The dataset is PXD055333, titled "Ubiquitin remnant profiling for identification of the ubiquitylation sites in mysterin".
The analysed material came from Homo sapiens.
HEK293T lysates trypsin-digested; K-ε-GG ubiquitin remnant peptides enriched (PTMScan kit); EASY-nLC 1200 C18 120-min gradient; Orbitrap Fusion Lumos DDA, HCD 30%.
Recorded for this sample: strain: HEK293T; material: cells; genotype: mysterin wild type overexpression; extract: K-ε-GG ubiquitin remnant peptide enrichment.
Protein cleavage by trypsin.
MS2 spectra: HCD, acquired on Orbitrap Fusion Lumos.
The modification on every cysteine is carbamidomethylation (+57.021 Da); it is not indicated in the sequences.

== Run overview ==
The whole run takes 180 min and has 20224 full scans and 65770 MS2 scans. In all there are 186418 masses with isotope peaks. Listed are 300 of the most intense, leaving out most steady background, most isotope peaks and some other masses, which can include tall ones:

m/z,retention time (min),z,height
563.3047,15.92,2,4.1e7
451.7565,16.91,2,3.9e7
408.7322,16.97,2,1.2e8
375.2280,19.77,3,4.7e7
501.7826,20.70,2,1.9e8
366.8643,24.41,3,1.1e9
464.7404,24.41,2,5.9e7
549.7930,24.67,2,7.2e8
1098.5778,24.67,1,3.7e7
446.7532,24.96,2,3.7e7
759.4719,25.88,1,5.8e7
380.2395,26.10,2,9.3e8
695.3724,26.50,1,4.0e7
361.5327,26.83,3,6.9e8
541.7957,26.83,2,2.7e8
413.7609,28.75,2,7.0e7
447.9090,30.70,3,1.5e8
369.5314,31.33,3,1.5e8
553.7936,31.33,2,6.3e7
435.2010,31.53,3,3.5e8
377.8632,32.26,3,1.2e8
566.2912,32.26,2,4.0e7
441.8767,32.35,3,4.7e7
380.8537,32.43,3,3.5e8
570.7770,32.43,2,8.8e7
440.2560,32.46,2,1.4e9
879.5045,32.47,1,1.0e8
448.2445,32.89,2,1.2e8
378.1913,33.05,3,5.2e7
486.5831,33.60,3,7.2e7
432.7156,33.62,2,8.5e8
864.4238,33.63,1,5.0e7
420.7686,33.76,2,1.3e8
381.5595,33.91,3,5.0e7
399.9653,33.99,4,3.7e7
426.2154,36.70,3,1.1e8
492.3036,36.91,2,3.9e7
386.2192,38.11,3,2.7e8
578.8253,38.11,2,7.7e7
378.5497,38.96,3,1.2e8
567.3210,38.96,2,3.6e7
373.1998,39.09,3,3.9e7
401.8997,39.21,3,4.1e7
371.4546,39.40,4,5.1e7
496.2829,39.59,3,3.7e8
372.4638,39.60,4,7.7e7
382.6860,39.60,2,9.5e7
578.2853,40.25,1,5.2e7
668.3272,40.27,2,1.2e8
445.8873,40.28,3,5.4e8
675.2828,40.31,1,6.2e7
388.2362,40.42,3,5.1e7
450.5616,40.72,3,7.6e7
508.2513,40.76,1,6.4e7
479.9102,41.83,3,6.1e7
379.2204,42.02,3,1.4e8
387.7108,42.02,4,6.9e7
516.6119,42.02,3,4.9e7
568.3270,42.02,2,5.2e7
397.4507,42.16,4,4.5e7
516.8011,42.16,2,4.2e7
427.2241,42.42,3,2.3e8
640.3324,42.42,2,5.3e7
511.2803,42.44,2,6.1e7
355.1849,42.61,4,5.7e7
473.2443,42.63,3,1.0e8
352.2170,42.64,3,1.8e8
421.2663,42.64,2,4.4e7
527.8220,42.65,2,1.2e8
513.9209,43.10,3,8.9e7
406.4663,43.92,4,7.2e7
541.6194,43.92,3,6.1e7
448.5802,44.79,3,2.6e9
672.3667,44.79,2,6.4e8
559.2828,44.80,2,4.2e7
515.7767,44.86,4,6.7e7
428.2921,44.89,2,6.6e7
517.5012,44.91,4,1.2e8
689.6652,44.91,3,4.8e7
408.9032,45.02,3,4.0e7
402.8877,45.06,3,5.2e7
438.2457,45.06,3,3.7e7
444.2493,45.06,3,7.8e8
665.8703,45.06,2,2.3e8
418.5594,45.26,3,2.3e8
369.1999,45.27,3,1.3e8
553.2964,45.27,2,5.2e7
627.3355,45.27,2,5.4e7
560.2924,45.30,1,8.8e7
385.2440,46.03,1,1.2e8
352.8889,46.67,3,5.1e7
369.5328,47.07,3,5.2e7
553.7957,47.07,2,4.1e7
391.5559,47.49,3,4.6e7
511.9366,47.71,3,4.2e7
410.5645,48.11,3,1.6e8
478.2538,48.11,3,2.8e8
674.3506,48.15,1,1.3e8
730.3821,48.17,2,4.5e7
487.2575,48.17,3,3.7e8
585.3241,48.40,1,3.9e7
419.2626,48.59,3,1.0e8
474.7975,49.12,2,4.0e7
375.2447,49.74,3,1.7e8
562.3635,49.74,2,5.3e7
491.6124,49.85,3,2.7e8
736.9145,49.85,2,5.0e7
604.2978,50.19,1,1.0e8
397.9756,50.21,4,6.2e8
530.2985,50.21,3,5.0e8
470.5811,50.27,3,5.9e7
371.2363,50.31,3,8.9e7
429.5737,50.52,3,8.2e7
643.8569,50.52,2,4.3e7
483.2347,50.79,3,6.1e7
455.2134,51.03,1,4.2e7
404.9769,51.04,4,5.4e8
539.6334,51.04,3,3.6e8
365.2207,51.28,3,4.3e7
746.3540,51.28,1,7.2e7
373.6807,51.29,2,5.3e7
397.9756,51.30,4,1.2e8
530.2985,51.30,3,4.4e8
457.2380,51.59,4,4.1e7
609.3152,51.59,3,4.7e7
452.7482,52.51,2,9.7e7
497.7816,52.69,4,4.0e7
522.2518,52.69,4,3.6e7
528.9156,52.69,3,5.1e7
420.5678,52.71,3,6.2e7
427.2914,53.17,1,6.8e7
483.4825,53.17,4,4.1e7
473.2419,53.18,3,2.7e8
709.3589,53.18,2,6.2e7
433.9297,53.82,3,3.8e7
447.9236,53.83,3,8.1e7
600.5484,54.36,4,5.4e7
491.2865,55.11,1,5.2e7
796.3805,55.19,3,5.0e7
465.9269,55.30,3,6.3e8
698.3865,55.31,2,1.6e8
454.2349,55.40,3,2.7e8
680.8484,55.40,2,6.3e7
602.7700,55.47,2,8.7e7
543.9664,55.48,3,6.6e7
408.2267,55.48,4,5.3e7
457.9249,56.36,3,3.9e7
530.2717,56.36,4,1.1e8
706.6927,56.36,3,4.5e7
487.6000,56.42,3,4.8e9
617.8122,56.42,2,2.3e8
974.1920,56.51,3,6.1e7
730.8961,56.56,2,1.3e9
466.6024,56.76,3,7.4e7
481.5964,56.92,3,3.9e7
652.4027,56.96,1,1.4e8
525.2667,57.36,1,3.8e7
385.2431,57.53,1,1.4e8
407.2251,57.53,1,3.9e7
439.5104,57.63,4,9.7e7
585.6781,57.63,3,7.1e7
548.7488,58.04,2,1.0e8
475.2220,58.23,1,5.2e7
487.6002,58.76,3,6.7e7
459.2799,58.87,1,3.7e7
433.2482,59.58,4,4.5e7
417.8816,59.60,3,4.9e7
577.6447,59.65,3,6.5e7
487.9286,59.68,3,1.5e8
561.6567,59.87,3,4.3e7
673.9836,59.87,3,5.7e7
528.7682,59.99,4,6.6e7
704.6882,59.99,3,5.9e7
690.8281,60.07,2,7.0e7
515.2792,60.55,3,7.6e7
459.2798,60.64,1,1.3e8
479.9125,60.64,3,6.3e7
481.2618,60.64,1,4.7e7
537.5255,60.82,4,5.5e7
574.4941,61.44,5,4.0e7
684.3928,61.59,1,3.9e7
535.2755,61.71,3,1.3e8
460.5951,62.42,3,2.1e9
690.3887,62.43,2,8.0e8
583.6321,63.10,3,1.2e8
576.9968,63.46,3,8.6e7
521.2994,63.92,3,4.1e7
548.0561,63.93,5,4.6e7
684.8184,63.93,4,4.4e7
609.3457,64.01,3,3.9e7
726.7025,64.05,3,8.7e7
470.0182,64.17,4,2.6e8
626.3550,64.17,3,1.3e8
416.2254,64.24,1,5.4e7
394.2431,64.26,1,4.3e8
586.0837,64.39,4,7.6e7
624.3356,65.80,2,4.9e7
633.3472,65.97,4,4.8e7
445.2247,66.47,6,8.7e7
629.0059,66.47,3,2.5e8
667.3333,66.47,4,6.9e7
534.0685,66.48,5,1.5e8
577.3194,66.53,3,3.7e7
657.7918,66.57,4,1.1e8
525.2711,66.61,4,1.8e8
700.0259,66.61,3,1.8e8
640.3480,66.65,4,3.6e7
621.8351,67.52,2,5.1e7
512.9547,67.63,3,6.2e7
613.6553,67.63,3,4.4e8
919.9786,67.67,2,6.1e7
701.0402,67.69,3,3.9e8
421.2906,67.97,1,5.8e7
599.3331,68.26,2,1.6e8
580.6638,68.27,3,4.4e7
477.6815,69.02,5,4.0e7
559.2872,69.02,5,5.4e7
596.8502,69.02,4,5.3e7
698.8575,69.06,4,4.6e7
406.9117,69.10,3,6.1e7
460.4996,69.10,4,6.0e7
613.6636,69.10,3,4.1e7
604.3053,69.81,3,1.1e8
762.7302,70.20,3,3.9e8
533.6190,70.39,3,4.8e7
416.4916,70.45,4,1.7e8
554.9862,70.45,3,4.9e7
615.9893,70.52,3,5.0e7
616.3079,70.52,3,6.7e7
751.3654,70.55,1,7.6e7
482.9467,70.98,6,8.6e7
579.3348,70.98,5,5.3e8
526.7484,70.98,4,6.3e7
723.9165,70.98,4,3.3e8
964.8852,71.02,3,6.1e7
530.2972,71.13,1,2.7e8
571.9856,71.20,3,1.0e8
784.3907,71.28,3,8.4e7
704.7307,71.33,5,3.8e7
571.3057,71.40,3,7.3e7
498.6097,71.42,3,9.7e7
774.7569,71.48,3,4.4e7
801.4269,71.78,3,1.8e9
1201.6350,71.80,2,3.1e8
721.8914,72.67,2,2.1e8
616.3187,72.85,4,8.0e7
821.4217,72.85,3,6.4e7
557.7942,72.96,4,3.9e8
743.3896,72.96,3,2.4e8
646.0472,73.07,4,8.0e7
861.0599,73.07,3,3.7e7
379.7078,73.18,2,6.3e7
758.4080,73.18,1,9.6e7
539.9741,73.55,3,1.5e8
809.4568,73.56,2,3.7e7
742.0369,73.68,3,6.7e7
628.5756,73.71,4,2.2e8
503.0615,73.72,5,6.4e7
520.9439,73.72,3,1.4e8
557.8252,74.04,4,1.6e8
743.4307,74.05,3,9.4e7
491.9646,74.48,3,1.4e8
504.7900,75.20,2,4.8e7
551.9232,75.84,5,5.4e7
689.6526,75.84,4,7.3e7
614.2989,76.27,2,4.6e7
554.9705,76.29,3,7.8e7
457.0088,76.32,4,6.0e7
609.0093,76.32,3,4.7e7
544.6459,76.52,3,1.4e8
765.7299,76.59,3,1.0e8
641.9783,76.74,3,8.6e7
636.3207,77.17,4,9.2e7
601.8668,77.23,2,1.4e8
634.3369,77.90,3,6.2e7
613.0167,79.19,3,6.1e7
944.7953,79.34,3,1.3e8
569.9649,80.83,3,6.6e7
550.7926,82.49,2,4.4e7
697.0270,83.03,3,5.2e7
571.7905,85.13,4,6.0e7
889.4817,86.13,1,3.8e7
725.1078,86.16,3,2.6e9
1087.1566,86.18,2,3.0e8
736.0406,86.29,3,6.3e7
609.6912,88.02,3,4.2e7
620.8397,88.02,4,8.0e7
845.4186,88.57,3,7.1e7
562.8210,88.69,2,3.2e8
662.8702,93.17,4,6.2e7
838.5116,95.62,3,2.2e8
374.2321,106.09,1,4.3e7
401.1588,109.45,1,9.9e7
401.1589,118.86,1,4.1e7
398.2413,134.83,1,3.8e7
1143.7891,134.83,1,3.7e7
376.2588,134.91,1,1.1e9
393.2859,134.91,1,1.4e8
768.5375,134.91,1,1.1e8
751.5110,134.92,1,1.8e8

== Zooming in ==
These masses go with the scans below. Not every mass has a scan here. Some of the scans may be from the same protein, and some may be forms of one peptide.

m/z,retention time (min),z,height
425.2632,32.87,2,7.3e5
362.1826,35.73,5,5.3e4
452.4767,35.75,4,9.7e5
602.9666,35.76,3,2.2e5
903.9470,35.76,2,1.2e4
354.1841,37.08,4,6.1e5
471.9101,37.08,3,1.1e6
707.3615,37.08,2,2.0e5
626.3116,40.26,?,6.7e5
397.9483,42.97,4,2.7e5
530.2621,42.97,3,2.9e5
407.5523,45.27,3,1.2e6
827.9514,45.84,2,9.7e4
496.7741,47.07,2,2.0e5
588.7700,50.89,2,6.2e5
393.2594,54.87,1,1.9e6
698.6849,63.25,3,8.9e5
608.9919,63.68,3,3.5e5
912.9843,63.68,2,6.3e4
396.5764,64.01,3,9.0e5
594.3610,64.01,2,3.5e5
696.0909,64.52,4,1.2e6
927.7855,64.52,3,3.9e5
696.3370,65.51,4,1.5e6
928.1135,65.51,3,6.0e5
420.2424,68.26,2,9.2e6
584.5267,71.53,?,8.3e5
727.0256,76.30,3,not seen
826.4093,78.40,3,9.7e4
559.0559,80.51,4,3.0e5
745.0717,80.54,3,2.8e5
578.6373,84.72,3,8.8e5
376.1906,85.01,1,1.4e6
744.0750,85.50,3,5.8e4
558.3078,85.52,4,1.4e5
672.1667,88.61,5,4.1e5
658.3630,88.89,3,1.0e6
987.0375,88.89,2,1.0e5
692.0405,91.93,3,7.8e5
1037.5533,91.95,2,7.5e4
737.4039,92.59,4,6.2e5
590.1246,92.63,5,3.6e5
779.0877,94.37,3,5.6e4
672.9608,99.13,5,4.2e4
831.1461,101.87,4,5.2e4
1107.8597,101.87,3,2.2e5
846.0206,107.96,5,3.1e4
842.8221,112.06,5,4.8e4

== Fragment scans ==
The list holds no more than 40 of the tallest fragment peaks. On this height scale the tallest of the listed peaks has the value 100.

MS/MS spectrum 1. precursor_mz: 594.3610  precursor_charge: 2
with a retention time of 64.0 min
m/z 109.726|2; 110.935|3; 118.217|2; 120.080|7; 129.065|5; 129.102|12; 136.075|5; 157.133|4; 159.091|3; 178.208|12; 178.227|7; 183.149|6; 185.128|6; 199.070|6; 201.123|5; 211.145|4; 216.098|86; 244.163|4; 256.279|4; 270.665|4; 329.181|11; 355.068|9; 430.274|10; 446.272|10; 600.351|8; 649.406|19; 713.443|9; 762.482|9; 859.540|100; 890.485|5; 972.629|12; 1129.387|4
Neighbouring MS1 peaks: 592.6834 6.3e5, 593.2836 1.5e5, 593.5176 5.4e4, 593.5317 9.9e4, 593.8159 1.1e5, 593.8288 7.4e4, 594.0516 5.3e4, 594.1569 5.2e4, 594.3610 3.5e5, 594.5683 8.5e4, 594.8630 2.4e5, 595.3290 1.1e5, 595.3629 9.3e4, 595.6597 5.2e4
Interpretation: TNLPIFK[GG]LK
Conf.: 90%
Alternatives: TNLPIFKLK[GG], probability 10%
From: Sorting nexin-3 (SNX3, O60493) (or a close relative)
Annotated peaks for the first candidate:
649.41,y4
762.48,y5
859.54,y6
430.27,y6^2+
972.63,y7
216.10,b2
329.18,b3
129.10,y1-H2O
199.07,b2-NH3
183.15,int(LP-CO)
211.15,int(LP)
600.35,int(PIFK[GG])
120.08,Imm-F

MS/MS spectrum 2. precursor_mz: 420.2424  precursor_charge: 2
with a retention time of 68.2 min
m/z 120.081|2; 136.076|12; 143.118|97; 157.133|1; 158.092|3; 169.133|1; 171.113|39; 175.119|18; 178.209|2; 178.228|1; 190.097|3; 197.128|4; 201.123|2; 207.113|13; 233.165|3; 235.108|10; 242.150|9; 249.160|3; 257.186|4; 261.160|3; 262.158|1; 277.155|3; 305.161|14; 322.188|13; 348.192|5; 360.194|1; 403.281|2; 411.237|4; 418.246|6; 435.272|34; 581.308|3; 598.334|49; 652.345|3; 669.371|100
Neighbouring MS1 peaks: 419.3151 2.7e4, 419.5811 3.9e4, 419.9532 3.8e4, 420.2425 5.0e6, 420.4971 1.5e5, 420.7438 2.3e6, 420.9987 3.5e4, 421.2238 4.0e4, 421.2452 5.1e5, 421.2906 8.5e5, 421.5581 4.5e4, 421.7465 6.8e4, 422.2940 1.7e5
Interpretation: no confident match

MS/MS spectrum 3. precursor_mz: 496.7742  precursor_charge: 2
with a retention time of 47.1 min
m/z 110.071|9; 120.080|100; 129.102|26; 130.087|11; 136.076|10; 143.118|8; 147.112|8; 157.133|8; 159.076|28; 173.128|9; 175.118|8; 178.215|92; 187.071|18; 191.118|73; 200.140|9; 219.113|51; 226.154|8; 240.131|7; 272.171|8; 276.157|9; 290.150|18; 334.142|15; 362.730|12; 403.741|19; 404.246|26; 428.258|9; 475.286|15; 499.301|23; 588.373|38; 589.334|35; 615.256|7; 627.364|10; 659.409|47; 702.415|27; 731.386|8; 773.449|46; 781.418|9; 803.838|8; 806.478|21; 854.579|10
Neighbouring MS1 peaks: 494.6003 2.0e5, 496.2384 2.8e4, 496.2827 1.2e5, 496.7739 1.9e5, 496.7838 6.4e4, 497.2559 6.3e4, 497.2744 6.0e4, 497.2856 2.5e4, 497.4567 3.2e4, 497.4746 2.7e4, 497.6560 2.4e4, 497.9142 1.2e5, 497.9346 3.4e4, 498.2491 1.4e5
Interpretation: DAFALAKEK
Conf.: 99%
From: 26S proteasome regulatory subunit 6A (PSMC3, P17980)
Annotated peaks:
147.11,y1
276.16,y2
404.25,y3
475.29,y4
588.37,y5
659.41,y6
806.48,y7
403.74,y7^2+
187.07,b2
334.14,b3
129.10,y1-H2O
130.09,y1-NH3
159.08,a2
290.15,int(AFA)
120.08,Imm-F

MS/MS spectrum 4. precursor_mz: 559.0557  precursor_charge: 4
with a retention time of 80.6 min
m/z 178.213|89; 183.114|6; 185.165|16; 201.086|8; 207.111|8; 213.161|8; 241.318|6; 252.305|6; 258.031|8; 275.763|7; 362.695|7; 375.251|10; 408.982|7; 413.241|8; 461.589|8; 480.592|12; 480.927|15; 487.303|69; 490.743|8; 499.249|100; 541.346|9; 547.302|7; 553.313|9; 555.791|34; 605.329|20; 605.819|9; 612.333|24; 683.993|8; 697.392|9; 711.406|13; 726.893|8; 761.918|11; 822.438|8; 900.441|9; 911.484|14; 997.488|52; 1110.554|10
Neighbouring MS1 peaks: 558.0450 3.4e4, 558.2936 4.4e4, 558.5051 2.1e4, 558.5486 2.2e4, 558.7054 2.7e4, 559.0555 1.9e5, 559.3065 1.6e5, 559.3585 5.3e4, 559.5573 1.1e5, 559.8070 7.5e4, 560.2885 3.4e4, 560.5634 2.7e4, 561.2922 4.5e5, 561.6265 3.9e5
Interpretation: QIQELVEAIVLPMNHK[GG]EK
Conf.: 95%
From: 26S proteasome regulatory subunit 6A (PSMC3, P17980)
Annotated peaks:
900.44,y6
997.49,y7
1110.55,y8
555.79,y8^2+
605.33,y9^2+
697.39,y11^2+
761.92,y12^2+
499.25,b4
612.33,b5
711.41,b6
911.48,b8
490.74,y7-NH3^2+
822.44,b7-H2O
185.17,int(LV-CO)
201.09,int(EA)
213.16,int(LV)
413.24,int(LVEA)

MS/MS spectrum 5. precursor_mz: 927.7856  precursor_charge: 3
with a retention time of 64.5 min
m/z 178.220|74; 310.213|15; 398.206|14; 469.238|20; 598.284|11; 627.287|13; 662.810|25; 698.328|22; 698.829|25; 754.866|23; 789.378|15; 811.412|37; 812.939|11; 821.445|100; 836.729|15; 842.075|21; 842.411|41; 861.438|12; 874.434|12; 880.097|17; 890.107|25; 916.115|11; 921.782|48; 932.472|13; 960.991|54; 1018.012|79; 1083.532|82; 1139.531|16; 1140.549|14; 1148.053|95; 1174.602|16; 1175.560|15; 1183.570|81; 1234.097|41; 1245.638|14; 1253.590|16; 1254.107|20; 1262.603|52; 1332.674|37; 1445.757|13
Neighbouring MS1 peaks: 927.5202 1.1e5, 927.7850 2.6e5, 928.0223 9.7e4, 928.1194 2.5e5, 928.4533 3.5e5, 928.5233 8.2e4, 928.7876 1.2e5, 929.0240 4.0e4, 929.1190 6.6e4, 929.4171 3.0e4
Interpretation: SGLGTAEMNGK[GG]LIAAGGYNREECLR
Conf.: 99%
From: Influenza virus NS1A-binding protein (IVNS1ABP, Q9Y6Y0)
Annotated peaks:
1139.53,y8
627.29,y10^2+
662.81,y11^2+
698.33,y12^2+
754.87,y13^2+
811.41,y14^2+
932.47,y15^2+
960.99,y16^2+
1018.01,y17^2+
1083.53,y18^2+
1148.05,y19^2+
1183.57,y20^2+
1234.10,y21^2+
1262.60,y22^2+
842.08,y22^3+
1254.11,y22-NH3^2+
398.21,b5-H2O
469.24,b6-H2O
598.28,b7-H2O
921.78,precursor-H2O^3+
698.83,y12^2+ isotope
842.41,y22^3+ isotope

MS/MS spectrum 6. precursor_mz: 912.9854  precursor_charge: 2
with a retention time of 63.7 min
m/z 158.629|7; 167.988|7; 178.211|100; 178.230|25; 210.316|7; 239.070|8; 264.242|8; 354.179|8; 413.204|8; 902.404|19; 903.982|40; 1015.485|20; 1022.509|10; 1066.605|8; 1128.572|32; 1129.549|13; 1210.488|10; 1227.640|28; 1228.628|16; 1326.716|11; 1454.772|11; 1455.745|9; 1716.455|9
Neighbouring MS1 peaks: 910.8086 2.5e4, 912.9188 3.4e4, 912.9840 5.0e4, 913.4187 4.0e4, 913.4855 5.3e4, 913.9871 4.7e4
Interpretation: QK[GG]QVVILSQDSFYR
Conf.: 90%
From: Uridine-cytidine kinase 2 (UCK2, Q9BZX2)
Annotated peaks:
902.40,y7
1015.49,y8
1128.57,y9
1227.64,y10
1326.72,y11
1454.77,y12
354.18,b2-NH3
903.98,precursor-H2O^2+

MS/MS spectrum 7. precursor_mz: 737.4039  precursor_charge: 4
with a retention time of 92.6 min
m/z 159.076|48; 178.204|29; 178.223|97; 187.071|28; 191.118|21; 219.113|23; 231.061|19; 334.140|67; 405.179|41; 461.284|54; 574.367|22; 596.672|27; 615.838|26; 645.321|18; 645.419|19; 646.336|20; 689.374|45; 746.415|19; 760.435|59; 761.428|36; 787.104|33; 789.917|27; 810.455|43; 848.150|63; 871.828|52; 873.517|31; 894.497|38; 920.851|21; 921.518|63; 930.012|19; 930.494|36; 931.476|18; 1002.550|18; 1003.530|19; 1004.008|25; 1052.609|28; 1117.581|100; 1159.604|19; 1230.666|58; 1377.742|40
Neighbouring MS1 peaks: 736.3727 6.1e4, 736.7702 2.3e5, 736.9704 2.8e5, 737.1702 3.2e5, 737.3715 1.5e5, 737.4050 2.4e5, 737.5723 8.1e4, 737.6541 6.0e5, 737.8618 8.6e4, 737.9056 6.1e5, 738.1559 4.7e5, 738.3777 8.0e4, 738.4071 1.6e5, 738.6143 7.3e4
Interpretation: DAFALAKEK[GG]APSIIFIDELDAIGTKR
Conf.: 55%
Alternatives: DAFALAK[GG]EKAPSIIFIDELDAIGTKR, probability 45%
From: 26S proteasome regulatory subunit 6A (PSMC3, P17980)
Annotated peaks for the first candidate:
461.28,y4
574.37,y5
760.44,y7
873.52,y8
1002.55,y9
1117.58,y10
1230.67,y11
615.84,y11^2+
1377.74,y12
689.37,y12^2+
894.50,y16^2+
596.67,y16^3+
930.01,y17^2+
810.46,y21^3+
848.15,y22^3+
871.83,y23^3+
920.85,y24^3+
187.07,b2
334.14,b3
405.18,b4
1159.60,b10
921.52,y17-NH3^2+
159.08,a2
191.12,int(AF-CO)
219.11,int(AF)

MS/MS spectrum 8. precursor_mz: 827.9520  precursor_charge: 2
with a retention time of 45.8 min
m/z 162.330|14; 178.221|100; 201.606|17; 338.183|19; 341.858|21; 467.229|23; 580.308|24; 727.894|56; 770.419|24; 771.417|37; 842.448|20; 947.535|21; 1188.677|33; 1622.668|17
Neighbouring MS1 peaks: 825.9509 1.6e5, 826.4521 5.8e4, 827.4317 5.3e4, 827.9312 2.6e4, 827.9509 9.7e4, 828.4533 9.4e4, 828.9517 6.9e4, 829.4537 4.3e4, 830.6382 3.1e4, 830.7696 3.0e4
Interpretation: VTHELQAMKDK[GG]IK
Conf.: 45%
Alternatives: VTHELQAMK[GG]DKIK, probability 40%
From: 26S proteasome regulatory subunit 6A (PSMC3, P17980)
Annotated peaks for the first candidate:
947.54,y7
1188.68,y9
727.89,y11^2+
338.18,b3
467.23,b4
580.31,b5

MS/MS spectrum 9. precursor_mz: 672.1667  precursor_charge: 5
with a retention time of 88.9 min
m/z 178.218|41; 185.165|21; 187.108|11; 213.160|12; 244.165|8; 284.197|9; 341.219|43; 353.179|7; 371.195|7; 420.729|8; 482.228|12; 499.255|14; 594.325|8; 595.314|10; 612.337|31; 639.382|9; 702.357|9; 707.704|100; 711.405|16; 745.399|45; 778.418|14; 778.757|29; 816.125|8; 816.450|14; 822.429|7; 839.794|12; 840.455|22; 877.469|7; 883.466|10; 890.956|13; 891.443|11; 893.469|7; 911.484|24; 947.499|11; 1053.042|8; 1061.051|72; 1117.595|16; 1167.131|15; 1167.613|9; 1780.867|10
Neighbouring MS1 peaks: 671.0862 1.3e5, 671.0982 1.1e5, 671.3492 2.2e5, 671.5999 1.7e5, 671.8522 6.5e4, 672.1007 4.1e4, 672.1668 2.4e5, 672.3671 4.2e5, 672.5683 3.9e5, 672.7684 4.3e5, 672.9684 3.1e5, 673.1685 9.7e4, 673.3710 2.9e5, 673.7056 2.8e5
Relative to scan 4, the neutral mass is about 1123.60 Da heavier. Recurring here: that scan's b4, b5, b6 and b8. Moved by the same mass, divided by the ion's charge: that scan's y8^2+ to 1117.60 (y18^2+ here), y9^2+ to 1167.13 (y19^2+ here).
Interpretation: QIQELVEAIVLPMNHK[GG]EKFENLGIQPPK
Conf.: 50%
Alternatives: QIQELVEAIVLPMNHKEK[GG]FENLGIQPPK, probability 40%
From: 26S proteasome regulatory subunit 6A (PSMC3, P17980)
Annotated peaks for the first candidate:
244.17,y2
341.22,y3
639.38,y6
1061.05,y17^2+
707.70,y17^3+
1117.60,y18^2+
745.40,y18^3+
1167.13,y19^2+
778.42,y19^3+
839.79,y21^3+
499.26,b4
612.34,b5
711.41,b6
840.46,b7
911.48,b8
353.18,b3-NH3
482.23,b4-NH3
594.33,b5-H2O
595.31,b5-NH3
893.47,b8-H2O
185.17,int(LV-CO)
213.16,int(LV)
284.20,int(AIV)
371.20,int(IQE)
778.76,y19^3+ isotope

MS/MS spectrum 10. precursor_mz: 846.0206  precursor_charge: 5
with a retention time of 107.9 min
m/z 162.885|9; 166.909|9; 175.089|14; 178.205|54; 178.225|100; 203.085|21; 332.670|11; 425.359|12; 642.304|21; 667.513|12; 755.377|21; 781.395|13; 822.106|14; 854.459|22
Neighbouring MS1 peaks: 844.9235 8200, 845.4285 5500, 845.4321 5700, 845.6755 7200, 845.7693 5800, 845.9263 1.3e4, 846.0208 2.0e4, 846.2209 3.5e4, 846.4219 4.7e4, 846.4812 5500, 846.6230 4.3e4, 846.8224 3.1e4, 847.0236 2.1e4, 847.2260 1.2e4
Interpretation: AMEVDERPTEQYSDIGGLDK[GG]QIQELVEAIVLPM[Oxidation]NHK
Conf.: 60%
From: 26S proteasome regulatory subunit 6A (PSMC3, P17980), if the peptide is right
Annotated peaks:
642.30,y5
755.38,y6
854.46,y7
203.09,b2
175.09,a2

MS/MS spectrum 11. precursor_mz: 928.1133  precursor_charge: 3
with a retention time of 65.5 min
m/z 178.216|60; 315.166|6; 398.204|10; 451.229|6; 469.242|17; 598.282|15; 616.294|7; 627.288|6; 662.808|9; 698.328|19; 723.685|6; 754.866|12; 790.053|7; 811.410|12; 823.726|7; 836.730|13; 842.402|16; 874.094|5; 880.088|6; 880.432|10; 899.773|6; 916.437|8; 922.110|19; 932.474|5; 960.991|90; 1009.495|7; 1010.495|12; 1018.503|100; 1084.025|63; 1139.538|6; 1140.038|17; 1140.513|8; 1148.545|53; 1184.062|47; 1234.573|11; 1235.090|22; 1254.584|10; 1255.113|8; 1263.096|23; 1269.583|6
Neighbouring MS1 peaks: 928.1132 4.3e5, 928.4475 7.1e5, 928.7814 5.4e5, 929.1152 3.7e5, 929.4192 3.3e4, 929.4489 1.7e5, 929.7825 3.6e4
Compared with scan 5, the neutral mass is about 0.98 Da heavier. Recurring here: that scan's y10^2+, y11^2+, y12^2+, y13^2+, y14^2+, y15^2+ and y16^2+. Shifted by that mass, divided by the ion's charge: that scan's y17^2+ to 1018.50, y18^2+ to 1084.03, y19^2+ to 1148.55, y20^2+ to 1184.06, y22^2+ to 1263.10.
Interpretation: SGLGTAEMN[Deamidated]GK[GG]LIAAGGYNREECLR
Conf.: 90%
From: Influenza virus NS1A-binding protein (IVNS1ABP, Q9Y6Y0)
Annotated peaks:
627.29,y10^2+
662.81,y11^2+
698.33,y12^2+
754.87,y13^2+
811.41,y14^2+
932.47,y15^2+
960.99,y16^2+
1018.50,y17^2+
1084.03,y18^2+
1148.55,y19^2+
1184.06,y20^2+
1263.10,y22^2+
842.40,y22^3+
315.17,b4
616.29,b7
1009.50,y17-H2O^2+
1140.04,y19-NH3^2+
1254.58,y22-NH3^2+
398.20,b5-H2O
469.24,b6-H2O
598.28,b7-H2O
922.11,precursor-H2O^3+

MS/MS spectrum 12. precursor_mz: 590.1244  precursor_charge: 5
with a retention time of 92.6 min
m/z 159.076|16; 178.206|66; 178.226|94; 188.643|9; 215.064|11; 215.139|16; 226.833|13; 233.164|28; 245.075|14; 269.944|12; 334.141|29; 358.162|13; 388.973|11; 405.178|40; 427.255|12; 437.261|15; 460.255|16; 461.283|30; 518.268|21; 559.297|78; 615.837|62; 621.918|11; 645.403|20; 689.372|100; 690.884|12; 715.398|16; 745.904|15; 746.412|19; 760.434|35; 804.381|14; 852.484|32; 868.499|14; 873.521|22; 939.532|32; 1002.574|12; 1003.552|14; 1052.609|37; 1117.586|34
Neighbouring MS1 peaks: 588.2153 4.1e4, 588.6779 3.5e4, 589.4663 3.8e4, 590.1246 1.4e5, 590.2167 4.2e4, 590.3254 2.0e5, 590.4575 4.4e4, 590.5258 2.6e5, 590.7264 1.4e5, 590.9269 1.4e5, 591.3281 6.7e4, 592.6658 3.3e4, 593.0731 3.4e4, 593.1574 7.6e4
Interpretation: DAFALAK[GG]EKAPSIIFIDELDAIGTKR
Conf.: 50%
Alternatives: DAFALAKEK[GG]APSIIFIDELDAIGTKR, probability 40%
From: 26S proteasome regulatory subunit 6A (PSMC3, P17980)
Annotated peaks for the first candidate:
461.28,y4
645.40,y6
760.43,y7
873.52,y8
437.26,y8^2+
1002.57,y9
1117.59,y10
559.30,y10^2+
615.84,y11^2+
689.37,y12^2+
745.90,y13^2+
334.14,b3
405.18,b4
518.27,b5
159.08,a2
245.08,int(DE)
358.16,int(IDE)
746.41,y13^2+ isotope

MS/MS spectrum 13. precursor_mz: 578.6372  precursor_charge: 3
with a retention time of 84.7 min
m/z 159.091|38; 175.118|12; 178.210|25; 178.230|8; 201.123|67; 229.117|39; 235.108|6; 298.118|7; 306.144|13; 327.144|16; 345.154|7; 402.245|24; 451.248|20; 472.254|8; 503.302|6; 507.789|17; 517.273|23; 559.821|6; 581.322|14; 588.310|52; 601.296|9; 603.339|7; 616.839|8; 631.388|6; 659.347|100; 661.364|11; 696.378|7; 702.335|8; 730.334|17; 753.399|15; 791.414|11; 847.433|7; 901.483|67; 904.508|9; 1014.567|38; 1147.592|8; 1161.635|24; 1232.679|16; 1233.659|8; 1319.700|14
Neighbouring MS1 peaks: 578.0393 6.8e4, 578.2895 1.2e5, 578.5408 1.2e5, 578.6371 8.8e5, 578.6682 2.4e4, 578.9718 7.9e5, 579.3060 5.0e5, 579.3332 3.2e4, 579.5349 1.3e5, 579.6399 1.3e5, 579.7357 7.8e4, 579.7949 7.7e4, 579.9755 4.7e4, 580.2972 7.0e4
Interpretation: VEWSAFLEAADNLRL
Conf.: 55%
From: Multifunctional methyltransferase subunit TRM112-like protein (TRMT112, Q9UI30), if the peptide is right
Annotated peaks:
901.48,y8
451.25,y8^2+
1014.57,y9
507.79,y9^2+
1161.64,y10
581.32,y10^2+
1232.68,y11
616.84,y11^2+
1319.70,y12
753.40,y13^2+
229.12,b2
702.34,b6-H2O
201.12,a2
159.09,Imm-W

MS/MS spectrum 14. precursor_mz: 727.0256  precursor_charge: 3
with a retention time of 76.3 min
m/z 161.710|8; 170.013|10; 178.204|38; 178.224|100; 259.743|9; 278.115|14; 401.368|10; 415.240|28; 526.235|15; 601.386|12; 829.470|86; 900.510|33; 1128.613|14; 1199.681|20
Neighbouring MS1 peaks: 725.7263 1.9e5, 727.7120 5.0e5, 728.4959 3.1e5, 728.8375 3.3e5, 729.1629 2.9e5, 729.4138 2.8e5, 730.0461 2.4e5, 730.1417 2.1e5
Interpretation: YNSSVNEWAEVAPMLK[GG]AR
Conf.: 90%
From: Kelch-like protein 21 (KLHL21, Q9UJP4)
Annotated peaks:
601.39,y4
829.47,y6
415.24,y6^2+
900.51,y7
1128.61,y9
278.12,b2

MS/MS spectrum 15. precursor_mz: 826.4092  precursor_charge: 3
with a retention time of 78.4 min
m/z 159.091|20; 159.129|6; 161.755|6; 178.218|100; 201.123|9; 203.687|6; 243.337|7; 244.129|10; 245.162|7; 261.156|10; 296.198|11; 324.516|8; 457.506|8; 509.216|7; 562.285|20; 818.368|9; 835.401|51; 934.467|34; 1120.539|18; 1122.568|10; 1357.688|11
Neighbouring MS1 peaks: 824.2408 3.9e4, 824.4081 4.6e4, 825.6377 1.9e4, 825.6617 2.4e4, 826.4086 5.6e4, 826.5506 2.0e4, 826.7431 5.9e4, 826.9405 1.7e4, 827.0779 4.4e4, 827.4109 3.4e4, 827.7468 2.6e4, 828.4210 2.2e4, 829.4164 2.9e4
Interpretation: VTLWK[GG]ESVDGQWVCISDVNK
Conf.: 90%
From: Protein SEC13 homolog (SEC13, P55735)
Annotated peaks:
261.16,y2
562.29,y5
835.40,y7
934.47,y8
1120.54,y9
201.12,b2
1357.69,b11
244.13,y2-NH3
818.37,y7-NH3
296.20,b3-H2O
159.09,Imm-W

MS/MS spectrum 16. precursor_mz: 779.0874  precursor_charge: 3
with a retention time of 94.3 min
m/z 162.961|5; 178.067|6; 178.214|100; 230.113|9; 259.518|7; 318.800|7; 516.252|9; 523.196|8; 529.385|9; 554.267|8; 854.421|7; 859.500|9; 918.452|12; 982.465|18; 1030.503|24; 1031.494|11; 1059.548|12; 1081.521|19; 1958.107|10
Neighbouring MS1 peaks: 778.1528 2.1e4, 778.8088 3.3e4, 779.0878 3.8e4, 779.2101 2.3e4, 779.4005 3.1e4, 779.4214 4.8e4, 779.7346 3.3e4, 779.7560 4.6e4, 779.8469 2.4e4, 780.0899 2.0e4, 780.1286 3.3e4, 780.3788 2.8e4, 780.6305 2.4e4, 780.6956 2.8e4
Interpretation: ATFLK[GG]LAGPQLVQM[Oxidation]FIGDGAK
Conf.: 90%
From: 26S proteasome regulatory subunit 6A (PSMC3, P17980)
Annotated peaks:
854.42,y8
982.47,y9
1081.52,y10
859.50,b7
1059.55,b19^2+

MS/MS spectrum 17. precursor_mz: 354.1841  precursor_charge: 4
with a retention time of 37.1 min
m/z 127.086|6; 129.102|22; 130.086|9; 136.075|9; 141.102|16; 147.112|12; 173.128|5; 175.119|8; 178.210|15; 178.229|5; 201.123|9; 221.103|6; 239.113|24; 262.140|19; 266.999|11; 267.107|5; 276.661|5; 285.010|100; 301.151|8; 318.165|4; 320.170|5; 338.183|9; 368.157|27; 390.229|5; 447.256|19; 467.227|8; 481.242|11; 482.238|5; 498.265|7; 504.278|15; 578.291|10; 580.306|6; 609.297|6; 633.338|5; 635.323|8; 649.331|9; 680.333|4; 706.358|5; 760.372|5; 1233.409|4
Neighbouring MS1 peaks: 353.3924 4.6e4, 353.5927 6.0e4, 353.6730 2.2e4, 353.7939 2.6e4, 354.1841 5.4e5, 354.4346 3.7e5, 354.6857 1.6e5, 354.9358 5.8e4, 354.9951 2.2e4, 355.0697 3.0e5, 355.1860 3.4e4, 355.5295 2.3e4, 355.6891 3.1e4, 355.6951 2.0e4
Interpretation: VTHELQAMK[GG]DK
Conf.: 99%
From: 26S proteasome regulatory subunit 6A (PSMC3, P17980)
Annotated peaks:
147.11,y1
262.14,y2
504.28,y3
635.32,y4
318.17,y4^2+
706.36,y5
201.12,b2
338.18,b3
467.23,b4
580.31,b5
129.10,y1-H2O
130.09,y1-NH3
320.17,b3-H2O
173.13,a2
368.16,int(THE)
481.24,int(THEL)

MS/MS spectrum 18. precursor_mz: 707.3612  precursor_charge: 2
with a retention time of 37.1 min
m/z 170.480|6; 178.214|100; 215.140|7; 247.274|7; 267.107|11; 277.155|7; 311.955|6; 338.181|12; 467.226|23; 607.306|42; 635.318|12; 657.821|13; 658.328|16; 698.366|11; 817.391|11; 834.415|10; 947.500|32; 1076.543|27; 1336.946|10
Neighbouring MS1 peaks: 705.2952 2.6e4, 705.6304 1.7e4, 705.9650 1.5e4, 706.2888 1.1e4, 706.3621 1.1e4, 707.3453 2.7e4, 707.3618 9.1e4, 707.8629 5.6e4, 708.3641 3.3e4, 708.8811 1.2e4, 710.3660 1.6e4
Same neutral mass as scan 17, at another charge and at about the same time. Shared peaks include scan 17's b3, b4 and y4.
Interpretation: VTHELQAMK[GG]DK
Conf.: 85%
Alternatives: VTHELQAMKDK[GG], probability 15%
From: 26S proteasome regulatory subunit 6A (PSMC3, P17980)
Annotated peaks for the first candidate:
635.32,y4
834.42,y6
947.50,y7
1076.54,y8
607.31,y9^2+
338.18,b3
467.23,b4
817.39,y6-NH3
267.11,int(HE)

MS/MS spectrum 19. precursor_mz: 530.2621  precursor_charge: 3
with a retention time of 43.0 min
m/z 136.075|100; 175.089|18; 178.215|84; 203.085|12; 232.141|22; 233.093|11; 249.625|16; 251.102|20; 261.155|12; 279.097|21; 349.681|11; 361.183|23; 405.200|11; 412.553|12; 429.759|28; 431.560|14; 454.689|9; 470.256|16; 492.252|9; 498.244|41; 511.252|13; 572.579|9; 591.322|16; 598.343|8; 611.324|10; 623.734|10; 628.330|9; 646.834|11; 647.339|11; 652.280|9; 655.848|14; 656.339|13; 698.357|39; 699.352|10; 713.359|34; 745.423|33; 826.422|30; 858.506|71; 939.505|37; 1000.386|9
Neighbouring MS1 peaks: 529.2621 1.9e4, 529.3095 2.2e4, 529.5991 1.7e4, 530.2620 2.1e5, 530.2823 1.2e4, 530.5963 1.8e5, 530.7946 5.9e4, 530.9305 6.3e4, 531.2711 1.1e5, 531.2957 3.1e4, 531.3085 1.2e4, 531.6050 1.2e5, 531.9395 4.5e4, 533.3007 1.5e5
Interpretation: YDEK[GG]LQSLHEGR
Conf.: 99%
From: Rho GTPase-activating protein 8 (ARHGAP8, P85298)
Annotated peaks:
232.14,y2
361.18,y3
498.24,y4
249.63,y4^2+
611.32,y5
698.36,y6
349.68,y6^2+
826.42,y7
939.51,y8
470.26,y8^2+
591.32,y9^2+
655.85,y10^2+
713.36,y11^2+
279.10,b2
405.20,y7-NH3^2+
646.83,y10-H2O^2+
647.34,y10-NH3^2+
251.10,a2
136.08,Imm-Y

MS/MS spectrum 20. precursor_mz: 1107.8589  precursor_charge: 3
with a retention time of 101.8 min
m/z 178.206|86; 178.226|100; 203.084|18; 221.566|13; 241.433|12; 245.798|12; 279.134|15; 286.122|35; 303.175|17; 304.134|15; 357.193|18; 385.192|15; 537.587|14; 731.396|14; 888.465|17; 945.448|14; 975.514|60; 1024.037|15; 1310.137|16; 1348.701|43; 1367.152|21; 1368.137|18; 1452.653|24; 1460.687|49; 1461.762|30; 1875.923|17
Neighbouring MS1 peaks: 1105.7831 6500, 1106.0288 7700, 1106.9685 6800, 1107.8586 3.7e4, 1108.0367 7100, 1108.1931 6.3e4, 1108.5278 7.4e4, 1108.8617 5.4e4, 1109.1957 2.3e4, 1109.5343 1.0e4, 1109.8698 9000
Interpretation: MATVWDEAEQDGIGEEVLK[GG]MSTEEIIQR
Conf.: 90%
From: 26S proteasome regulatory subunit 6A (PSMC3, P17980)
Annotated peaks:
303.18,y2
888.47,y7
975.51,y8
1348.70,y10
1461.76,y11
731.40,y11^2+
1875.92,y15
1367.15,y23^2+
203.08,b2
304.13,b3
286.12,b3-H2O
385.19,b4-H2O

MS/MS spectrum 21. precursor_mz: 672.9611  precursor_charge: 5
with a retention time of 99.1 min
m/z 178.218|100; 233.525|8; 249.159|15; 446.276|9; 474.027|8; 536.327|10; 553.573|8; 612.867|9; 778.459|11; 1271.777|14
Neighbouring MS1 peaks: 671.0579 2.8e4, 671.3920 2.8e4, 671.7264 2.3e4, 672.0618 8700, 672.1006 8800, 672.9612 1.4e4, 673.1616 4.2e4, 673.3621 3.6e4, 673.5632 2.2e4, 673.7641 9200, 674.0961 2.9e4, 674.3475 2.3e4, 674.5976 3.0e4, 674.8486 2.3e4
Interpretation: LYNQGKPVNFDDYGDIHIPAVILK[GG]TFLR
Conf.: 60%
From: Rho GTPase-activating protein 8 (ARHGAP8, P85298), if the peptide is right
Annotated peaks:
536.33,y4
778.46,y5
446.28,y6^2+
1271.78,y10
249.16,a2

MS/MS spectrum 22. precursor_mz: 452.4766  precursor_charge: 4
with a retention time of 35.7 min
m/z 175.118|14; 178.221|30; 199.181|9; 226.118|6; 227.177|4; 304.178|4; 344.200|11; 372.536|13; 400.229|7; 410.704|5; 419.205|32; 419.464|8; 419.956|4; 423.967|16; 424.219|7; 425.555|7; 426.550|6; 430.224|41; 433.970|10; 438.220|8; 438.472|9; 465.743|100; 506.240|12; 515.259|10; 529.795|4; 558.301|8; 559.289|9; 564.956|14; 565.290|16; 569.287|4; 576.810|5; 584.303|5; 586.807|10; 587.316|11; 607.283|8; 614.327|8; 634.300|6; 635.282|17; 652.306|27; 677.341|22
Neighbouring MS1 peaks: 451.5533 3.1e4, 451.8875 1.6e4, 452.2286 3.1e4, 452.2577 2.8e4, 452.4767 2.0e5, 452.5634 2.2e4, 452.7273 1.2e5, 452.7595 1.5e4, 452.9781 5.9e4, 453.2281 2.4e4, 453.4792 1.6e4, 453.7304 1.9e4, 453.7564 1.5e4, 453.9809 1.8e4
Interpretation: RFDSEK[GG]AGDREVQR
Conf.: 99%
From: 26S proteasome regulatory subunit 6A (PSMC3, P17980)
Annotated peaks:
175.12,y1
344.20,y5^2+
430.22,y7^2+
465.74,y8^2+
586.81,y9^2+
304.18,b2
419.21,b3
506.24,b4
635.28,b5
607.28,a5

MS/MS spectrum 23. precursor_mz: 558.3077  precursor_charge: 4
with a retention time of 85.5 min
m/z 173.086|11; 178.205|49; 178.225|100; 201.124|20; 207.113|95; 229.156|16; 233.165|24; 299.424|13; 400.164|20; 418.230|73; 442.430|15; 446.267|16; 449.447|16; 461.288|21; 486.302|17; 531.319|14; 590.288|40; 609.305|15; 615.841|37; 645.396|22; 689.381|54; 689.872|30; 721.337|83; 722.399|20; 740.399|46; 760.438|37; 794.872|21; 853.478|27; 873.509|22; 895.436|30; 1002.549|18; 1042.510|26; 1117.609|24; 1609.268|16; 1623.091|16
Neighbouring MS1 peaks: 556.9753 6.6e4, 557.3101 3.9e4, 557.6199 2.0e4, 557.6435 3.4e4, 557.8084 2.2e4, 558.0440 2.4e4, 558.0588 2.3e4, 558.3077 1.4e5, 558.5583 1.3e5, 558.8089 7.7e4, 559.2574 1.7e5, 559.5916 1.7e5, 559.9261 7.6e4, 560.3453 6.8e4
Interpretation: EK[GG]APSIIFIDELDAIGTKR
Conf.: 90%
From: 26S proteasome regulatory subunit 6A (PSMC3, P17980)
Annotated peaks:
461.29,y4
645.40,y6
760.44,y7
873.51,y8
1002.55,y9
615.84,y11^2+
689.38,y12^2+
740.40,b6
853.48,b7
609.31,b5-H2O
418.23,b7-H2O^2+

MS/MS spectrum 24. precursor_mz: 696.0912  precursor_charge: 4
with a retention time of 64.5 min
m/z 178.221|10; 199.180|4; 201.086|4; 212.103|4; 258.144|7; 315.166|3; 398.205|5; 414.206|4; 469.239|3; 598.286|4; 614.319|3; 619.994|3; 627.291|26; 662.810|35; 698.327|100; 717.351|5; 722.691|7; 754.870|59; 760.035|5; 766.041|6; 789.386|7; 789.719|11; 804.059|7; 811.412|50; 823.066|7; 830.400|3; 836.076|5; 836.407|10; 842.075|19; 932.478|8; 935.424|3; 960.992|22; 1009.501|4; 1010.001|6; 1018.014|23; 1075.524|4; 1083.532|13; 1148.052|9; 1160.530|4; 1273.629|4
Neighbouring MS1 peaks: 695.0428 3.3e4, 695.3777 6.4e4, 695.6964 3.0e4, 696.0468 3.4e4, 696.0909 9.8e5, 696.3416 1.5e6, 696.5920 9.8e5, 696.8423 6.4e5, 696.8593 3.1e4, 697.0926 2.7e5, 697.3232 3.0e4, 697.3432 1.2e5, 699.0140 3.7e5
Same neutral mass as scan 5, at another charge and at about the same time. Recurring here: that scan's y13^2+, y14^2+, y15^2+, y16^2+, y17^2+, y18^2+, y19^2+ and y22^3+.
Interpretation: SGLGTAEMNGK[GG]LIAAGGYNREECLR
Conf.: 99%
From: Influenza virus NS1A-binding protein (IVNS1ABP, Q9Y6Y0)
Annotated peaks:
627.29,y10^2+
662.81,y11^2+
698.33,y12^2+
754.87,y13^2+
811.41,y14^2+
932.48,y15^2+
960.99,y16^2+
1018.01,y17^2+
1083.53,y18^2+
722.69,y18^3+
1148.05,y19^2+
789.39,y20^3+
823.07,y21^3+
842.08,y22^3+
258.14,b3
315.17,b4
1160.53,b11
1273.63,b12
1009.50,y17-NH3^2+
398.21,b5-H2O
469.24,b6-H2O
598.29,b7-H2O
201.09,int(AE)
789.72,y20^3+ isotope
1010.00,y17-NH3^2+ isotope

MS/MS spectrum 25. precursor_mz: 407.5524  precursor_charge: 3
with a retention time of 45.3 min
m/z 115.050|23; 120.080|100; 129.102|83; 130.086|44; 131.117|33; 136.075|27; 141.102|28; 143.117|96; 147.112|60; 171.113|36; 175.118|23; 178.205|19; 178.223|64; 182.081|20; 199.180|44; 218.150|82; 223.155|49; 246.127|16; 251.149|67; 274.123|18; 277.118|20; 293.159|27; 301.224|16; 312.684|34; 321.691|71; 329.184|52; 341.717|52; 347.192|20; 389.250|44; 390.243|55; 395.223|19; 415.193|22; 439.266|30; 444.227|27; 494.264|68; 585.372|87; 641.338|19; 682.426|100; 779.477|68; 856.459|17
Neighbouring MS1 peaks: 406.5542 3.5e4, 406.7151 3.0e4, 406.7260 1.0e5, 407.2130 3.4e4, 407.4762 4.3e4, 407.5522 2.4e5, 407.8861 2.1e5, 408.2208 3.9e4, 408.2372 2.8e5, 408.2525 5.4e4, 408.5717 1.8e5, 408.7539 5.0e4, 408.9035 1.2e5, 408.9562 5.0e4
Interpretation: HLK[GG]SFFEAK
Conf.: 99%
From: Transmembrane emp24 domain-containing protein 4 (TMED4, Q7Z7H5) (or a close relative)
Annotated peaks:
147.11,y1
218.15,y2
347.19,y3
494.26,y4
251.15,b2
129.10,y1-H2O
130.09,y1-NH3
329.18,y3-H2O
223.16,a2
120.08,Imm-F

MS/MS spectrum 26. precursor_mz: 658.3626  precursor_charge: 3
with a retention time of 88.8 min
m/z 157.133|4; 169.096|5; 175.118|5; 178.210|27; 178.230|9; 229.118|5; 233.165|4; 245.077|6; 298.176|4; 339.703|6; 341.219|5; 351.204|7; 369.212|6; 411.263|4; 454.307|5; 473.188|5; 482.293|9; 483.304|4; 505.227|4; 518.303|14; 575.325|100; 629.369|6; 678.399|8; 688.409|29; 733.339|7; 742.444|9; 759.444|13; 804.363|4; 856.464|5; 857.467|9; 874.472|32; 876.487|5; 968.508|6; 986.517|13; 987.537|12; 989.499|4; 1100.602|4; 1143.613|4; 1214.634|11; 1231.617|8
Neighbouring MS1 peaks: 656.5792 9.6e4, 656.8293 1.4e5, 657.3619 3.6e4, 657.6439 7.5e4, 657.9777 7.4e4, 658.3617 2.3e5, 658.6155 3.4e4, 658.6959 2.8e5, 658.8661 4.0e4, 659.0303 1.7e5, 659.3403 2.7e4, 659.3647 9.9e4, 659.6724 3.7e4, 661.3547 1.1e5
Interpretation: APSIIFIDELDAIGTK[GG]R
Conf.: 99%
From: 26S proteasome regulatory subunit 6A (PSMC3, P17980)
Annotated peaks:
175.12,y1
518.30,y3
575.33,y4
688.41,y5
759.44,y6
874.47,y7
1231.62,y10
169.10,b2
369.21,b4
482.29,b5
629.37,b6
742.44,b7
857.47,b8
986.52,b9
1214.63,b11
856.46,y7-H2O
351.20,b4-H2O
968.51,b9-H2O
341.22,a4
229.12,int(ID)
245.08,int(DE)
298.18,int(PSI)
473.19,int(DELD)
505.23,int(FIDE)

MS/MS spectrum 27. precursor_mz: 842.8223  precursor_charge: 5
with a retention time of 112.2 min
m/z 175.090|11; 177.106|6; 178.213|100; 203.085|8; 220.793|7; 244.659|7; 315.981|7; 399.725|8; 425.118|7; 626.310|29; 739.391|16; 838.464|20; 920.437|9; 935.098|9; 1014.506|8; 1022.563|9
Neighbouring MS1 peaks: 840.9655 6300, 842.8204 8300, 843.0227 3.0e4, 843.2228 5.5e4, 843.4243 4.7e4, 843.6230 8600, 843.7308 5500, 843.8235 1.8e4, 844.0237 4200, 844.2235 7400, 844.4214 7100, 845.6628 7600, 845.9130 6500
Interpretation: AMEVDERPTEQYSDIGGLDK[GG]QIQELVEAIVLPMNHK
Conf.: 60%
From: 26S proteasome regulatory subunit 6A (PSMC3, P17980), if the peptide is right
Annotated peaks:
626.31,y5
739.39,y6
838.46,y7
1022.56,y9
203.09,b2
175.09,a2

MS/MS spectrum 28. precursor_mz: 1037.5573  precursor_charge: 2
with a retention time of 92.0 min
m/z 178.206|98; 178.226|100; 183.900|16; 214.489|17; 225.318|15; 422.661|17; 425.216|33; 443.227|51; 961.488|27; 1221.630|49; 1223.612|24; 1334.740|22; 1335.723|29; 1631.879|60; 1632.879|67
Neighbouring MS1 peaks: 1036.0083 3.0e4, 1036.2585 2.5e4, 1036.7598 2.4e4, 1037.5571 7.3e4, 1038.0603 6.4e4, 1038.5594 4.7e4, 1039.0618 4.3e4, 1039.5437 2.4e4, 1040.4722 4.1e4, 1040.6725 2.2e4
Interpretation: EK[GG]APSIIFIDELDAIGTK
Conf.: 60%
From: 26S proteasome regulatory subunit 6A (PSMC3, P17980), if the peptide is right
Annotated peaks:
961.49,y9
1221.63,y11
1334.74,y12
1631.88,y15
443.23,b3
425.22,b3-H2O
1632.88,y15 isotope

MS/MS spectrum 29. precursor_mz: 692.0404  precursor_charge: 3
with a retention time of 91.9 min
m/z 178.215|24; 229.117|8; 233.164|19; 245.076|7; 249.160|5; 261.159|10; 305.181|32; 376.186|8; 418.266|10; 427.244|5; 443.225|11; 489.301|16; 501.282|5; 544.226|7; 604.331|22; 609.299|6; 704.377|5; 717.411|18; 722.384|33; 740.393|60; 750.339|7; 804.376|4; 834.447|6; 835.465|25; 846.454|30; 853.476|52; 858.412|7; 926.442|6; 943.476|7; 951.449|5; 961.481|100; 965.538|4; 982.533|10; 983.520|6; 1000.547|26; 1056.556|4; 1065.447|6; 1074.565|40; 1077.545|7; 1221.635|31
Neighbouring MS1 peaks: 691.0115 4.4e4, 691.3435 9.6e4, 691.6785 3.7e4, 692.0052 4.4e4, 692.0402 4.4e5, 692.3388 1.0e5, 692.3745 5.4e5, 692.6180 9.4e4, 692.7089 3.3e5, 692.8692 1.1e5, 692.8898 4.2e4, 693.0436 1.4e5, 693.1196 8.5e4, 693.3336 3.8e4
Relative to scan 23, the neutral mass is about 156.10 Da lighter. The peaks in common include that scan's b6 and b7. Moved by the same mass: scan 23's y4 to 305.18 (y3 here), y6 to 489.30 (y5 here), y7 to 604.33 (y6 here), y8 to 717.41 (y7 here), y9 to 846.45 (y8 here).
Interpretation: EK[GG]APSIIFIDELDAIGTK
Conf.: 99%
From: 26S proteasome regulatory subunit 6A (PSMC3, P17980)
Annotated peaks:
305.18,y3
418.27,y4
489.30,y5
604.33,y6
717.41,y7
846.45,y8
961.48,y9
1074.57,y10
1221.64,y11
443.23,b3
740.39,b6
853.48,b7
427.24,b7^2+
1000.55,b8
943.48,y9-H2O
1056.56,y10-H2O
609.30,b5-H2O
722.38,b6-H2O
835.47,b7-H2O
982.53,b8-H2O
983.52,b8-NH3
229.12,int(ID)
233.16,int(IF-CO)
245.08,int(DE)
261.16,int(IF)
376.19,int(FID)

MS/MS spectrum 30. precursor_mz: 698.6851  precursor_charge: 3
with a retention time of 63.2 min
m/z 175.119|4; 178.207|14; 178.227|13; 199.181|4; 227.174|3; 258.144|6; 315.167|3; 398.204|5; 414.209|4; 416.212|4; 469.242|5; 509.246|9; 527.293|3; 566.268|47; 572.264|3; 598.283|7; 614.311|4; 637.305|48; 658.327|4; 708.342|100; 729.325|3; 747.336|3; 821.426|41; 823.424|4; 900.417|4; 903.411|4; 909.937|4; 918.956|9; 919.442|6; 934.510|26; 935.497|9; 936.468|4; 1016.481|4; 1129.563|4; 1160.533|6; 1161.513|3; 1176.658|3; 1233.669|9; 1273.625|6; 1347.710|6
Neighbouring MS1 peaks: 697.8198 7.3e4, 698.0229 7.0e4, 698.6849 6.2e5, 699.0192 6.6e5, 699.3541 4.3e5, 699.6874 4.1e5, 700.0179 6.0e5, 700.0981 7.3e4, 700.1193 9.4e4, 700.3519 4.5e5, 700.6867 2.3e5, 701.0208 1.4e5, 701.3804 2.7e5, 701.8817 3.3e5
Relative to scan 24, the neutral mass is about 687.30 Da lighter. The peaks in common include that scan's b3, b4, b11 and b12.
Interpretation: SGLGTAEMNGK[GG]LIAAGGYNR
Conf.: 99%
From: Influenza virus NS1A-binding protein (IVNS1ABP, Q9Y6Y0)
Annotated peaks:
175.12,y1
509.25,y4
566.27,y5
637.31,y6
708.34,y7
821.43,y8
934.51,y9
1176.66,y10
1233.67,y11
1347.71,y12
918.96,y17^2+
258.14,b3
315.17,b4
416.21,b5
747.34,b8
1160.53,b11
1273.63,b12
398.20,b5-H2O
469.24,b6-H2O
598.28,b7-H2O
729.33,b8-H2O
572.26,b11-NH3^2+
199.18,int(LI-CO)
227.17,int(LI)
414.21,int(NGK[GG])
527.29,int(NGK[GG]L)

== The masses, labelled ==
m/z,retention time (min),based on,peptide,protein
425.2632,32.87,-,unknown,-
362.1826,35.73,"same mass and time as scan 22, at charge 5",RFDSEK[GG]AGDREVQR,PSMC3
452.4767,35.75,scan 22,RFDSEK[GG]AGDREVQR,PSMC3
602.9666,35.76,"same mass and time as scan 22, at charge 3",RFDSEK[GG]AGDREVQR,PSMC3
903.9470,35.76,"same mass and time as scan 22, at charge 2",RFDSEK[GG]AGDREVQR,PSMC3
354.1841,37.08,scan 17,VTHELQAMK[GG]DK,PSMC3
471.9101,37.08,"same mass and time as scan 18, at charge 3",VTHELQAMK[GG]DK (site uncertain),PSMC3
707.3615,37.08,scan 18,VTHELQAMK[GG]DK (site uncertain),PSMC3
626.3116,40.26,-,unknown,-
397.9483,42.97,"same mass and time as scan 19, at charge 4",YDEK[GG]LQSLHEGR,ARHGAP8
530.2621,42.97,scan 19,YDEK[GG]LQSLHEGR,ARHGAP8
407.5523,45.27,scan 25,HLK[GG]SFFEAK,TMED4 (or a close relative)
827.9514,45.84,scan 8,VTHELQAMKDK[GG]IK (site uncertain),PSMC3
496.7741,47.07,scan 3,DAFALAKEK,PSMC3
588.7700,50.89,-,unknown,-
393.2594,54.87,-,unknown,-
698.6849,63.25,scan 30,SGLGTAEMNGK[GG]LIAAGGYNR,IVNS1ABP
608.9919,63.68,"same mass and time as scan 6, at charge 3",QK[GG]QVVILSQDSFYR,UCK2
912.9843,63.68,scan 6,QK[GG]QVVILSQDSFYR,UCK2
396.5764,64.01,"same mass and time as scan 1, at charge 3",TNLPIFK[GG]LK (site uncertain),SNX3 (or a close relative)
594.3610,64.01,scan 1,TNLPIFK[GG]LK (site uncertain),SNX3 (or a close relative)
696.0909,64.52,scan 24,SGLGTAEMNGK[GG]LIAAGGYNREECLR,IVNS1ABP
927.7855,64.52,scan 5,SGLGTAEMNGK[GG]LIAAGGYNREECLR,IVNS1ABP
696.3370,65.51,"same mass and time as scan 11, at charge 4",SGLGTAEMN[Deamidated]GK[GG]LIAAGGYNREECLR,IVNS1ABP
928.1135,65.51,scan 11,SGLGTAEMN[Deamidated]GK[GG]LIAAGGYNREECLR,IVNS1ABP
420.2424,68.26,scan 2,unknown,-
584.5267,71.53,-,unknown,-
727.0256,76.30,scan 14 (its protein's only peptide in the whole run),YNSSVNEWAEVAPMLK[GG]AR,KLHL21 (rests on one peptide)
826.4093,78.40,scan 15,VTLWK[GG]ESVDGQWVCISDVNK,SEC13
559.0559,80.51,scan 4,QIQELVEAIVLPMNHK[GG]EK,PSMC3
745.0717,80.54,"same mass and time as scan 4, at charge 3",QIQELVEAIVLPMNHK[GG]EK,PSMC3
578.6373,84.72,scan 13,VEWSAFLEAADNLRL (uncertain),"TRMT112, if the peptide is right"
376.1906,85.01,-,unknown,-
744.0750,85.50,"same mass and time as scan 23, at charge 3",EK[GG]APSIIFIDELDAIGTKR,PSMC3
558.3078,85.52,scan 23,EK[GG]APSIIFIDELDAIGTKR,PSMC3
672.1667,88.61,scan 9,QIQELVEAIVLPMNHK[GG]EKFENLGIQPPK (site uncertain),PSMC3
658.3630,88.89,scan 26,APSIIFIDELDAIGTK[GG]R,PSMC3
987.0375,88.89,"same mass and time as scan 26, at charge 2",APSIIFIDELDAIGTK[GG]R,PSMC3
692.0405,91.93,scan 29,EK[GG]APSIIFIDELDAIGTK,PSMC3
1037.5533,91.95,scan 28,EK[GG]APSIIFIDELDAIGTK (uncertain),"PSMC3, if the peptide is right"
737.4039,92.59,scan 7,DAFALAKEK[GG]APSIIFIDELDAIGTKR (site uncertain),PSMC3
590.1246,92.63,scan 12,DAFALAK[GG]EKAPSIIFIDELDAIGTKR (site uncertain),PSMC3
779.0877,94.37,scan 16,ATFLK[GG]LAGPQLVQM[Oxidation]FIGDGAK,PSMC3
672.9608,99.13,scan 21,LYNQGKPVNFDDYGDIHIPAVILK[GG]TFLR (uncertain),"ARHGAP8, if the peptide is right"
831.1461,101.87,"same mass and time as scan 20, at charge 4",MATVWDEAEQDGIGEEVLK[GG]MSTEEIIQR,PSMC3
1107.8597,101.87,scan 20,MATVWDEAEQDGIGEEVLK[GG]MSTEEIIQR,PSMC3
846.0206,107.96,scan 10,AMEVDERPTEQYSDIGGLDK[GG]QIQELVEAIVLPM[Oxidation]NHK (uncertain),"PSMC3, if the peptide is right"
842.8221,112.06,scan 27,AMEVDERPTEQYSDIGGLDK[GG]QIQELVEAIVLPMNHK (uncertain),"PSMC3, if the peptide is right"

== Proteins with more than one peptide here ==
- Scans 3, 4, 7, 8, 9, 12, 16, 17, 18, 20, 22, 23, 26 and 29: 12 peptides of 26S proteasome regulatory subunit 6A (PSMC3, P17980). These scans cover residues 17-44, 62-74, 194-221, 246-266 and 270-308 of its 439 residues. Scans 10, 27 and 28 may belong here too.
- Scans 5, 11, 24 and 30: 2 peptides of Influenza virus NS1A-binding protein (IVNS1ABP, Q9Y6Y0). These scans cover residues 359-383 of its 642 residues.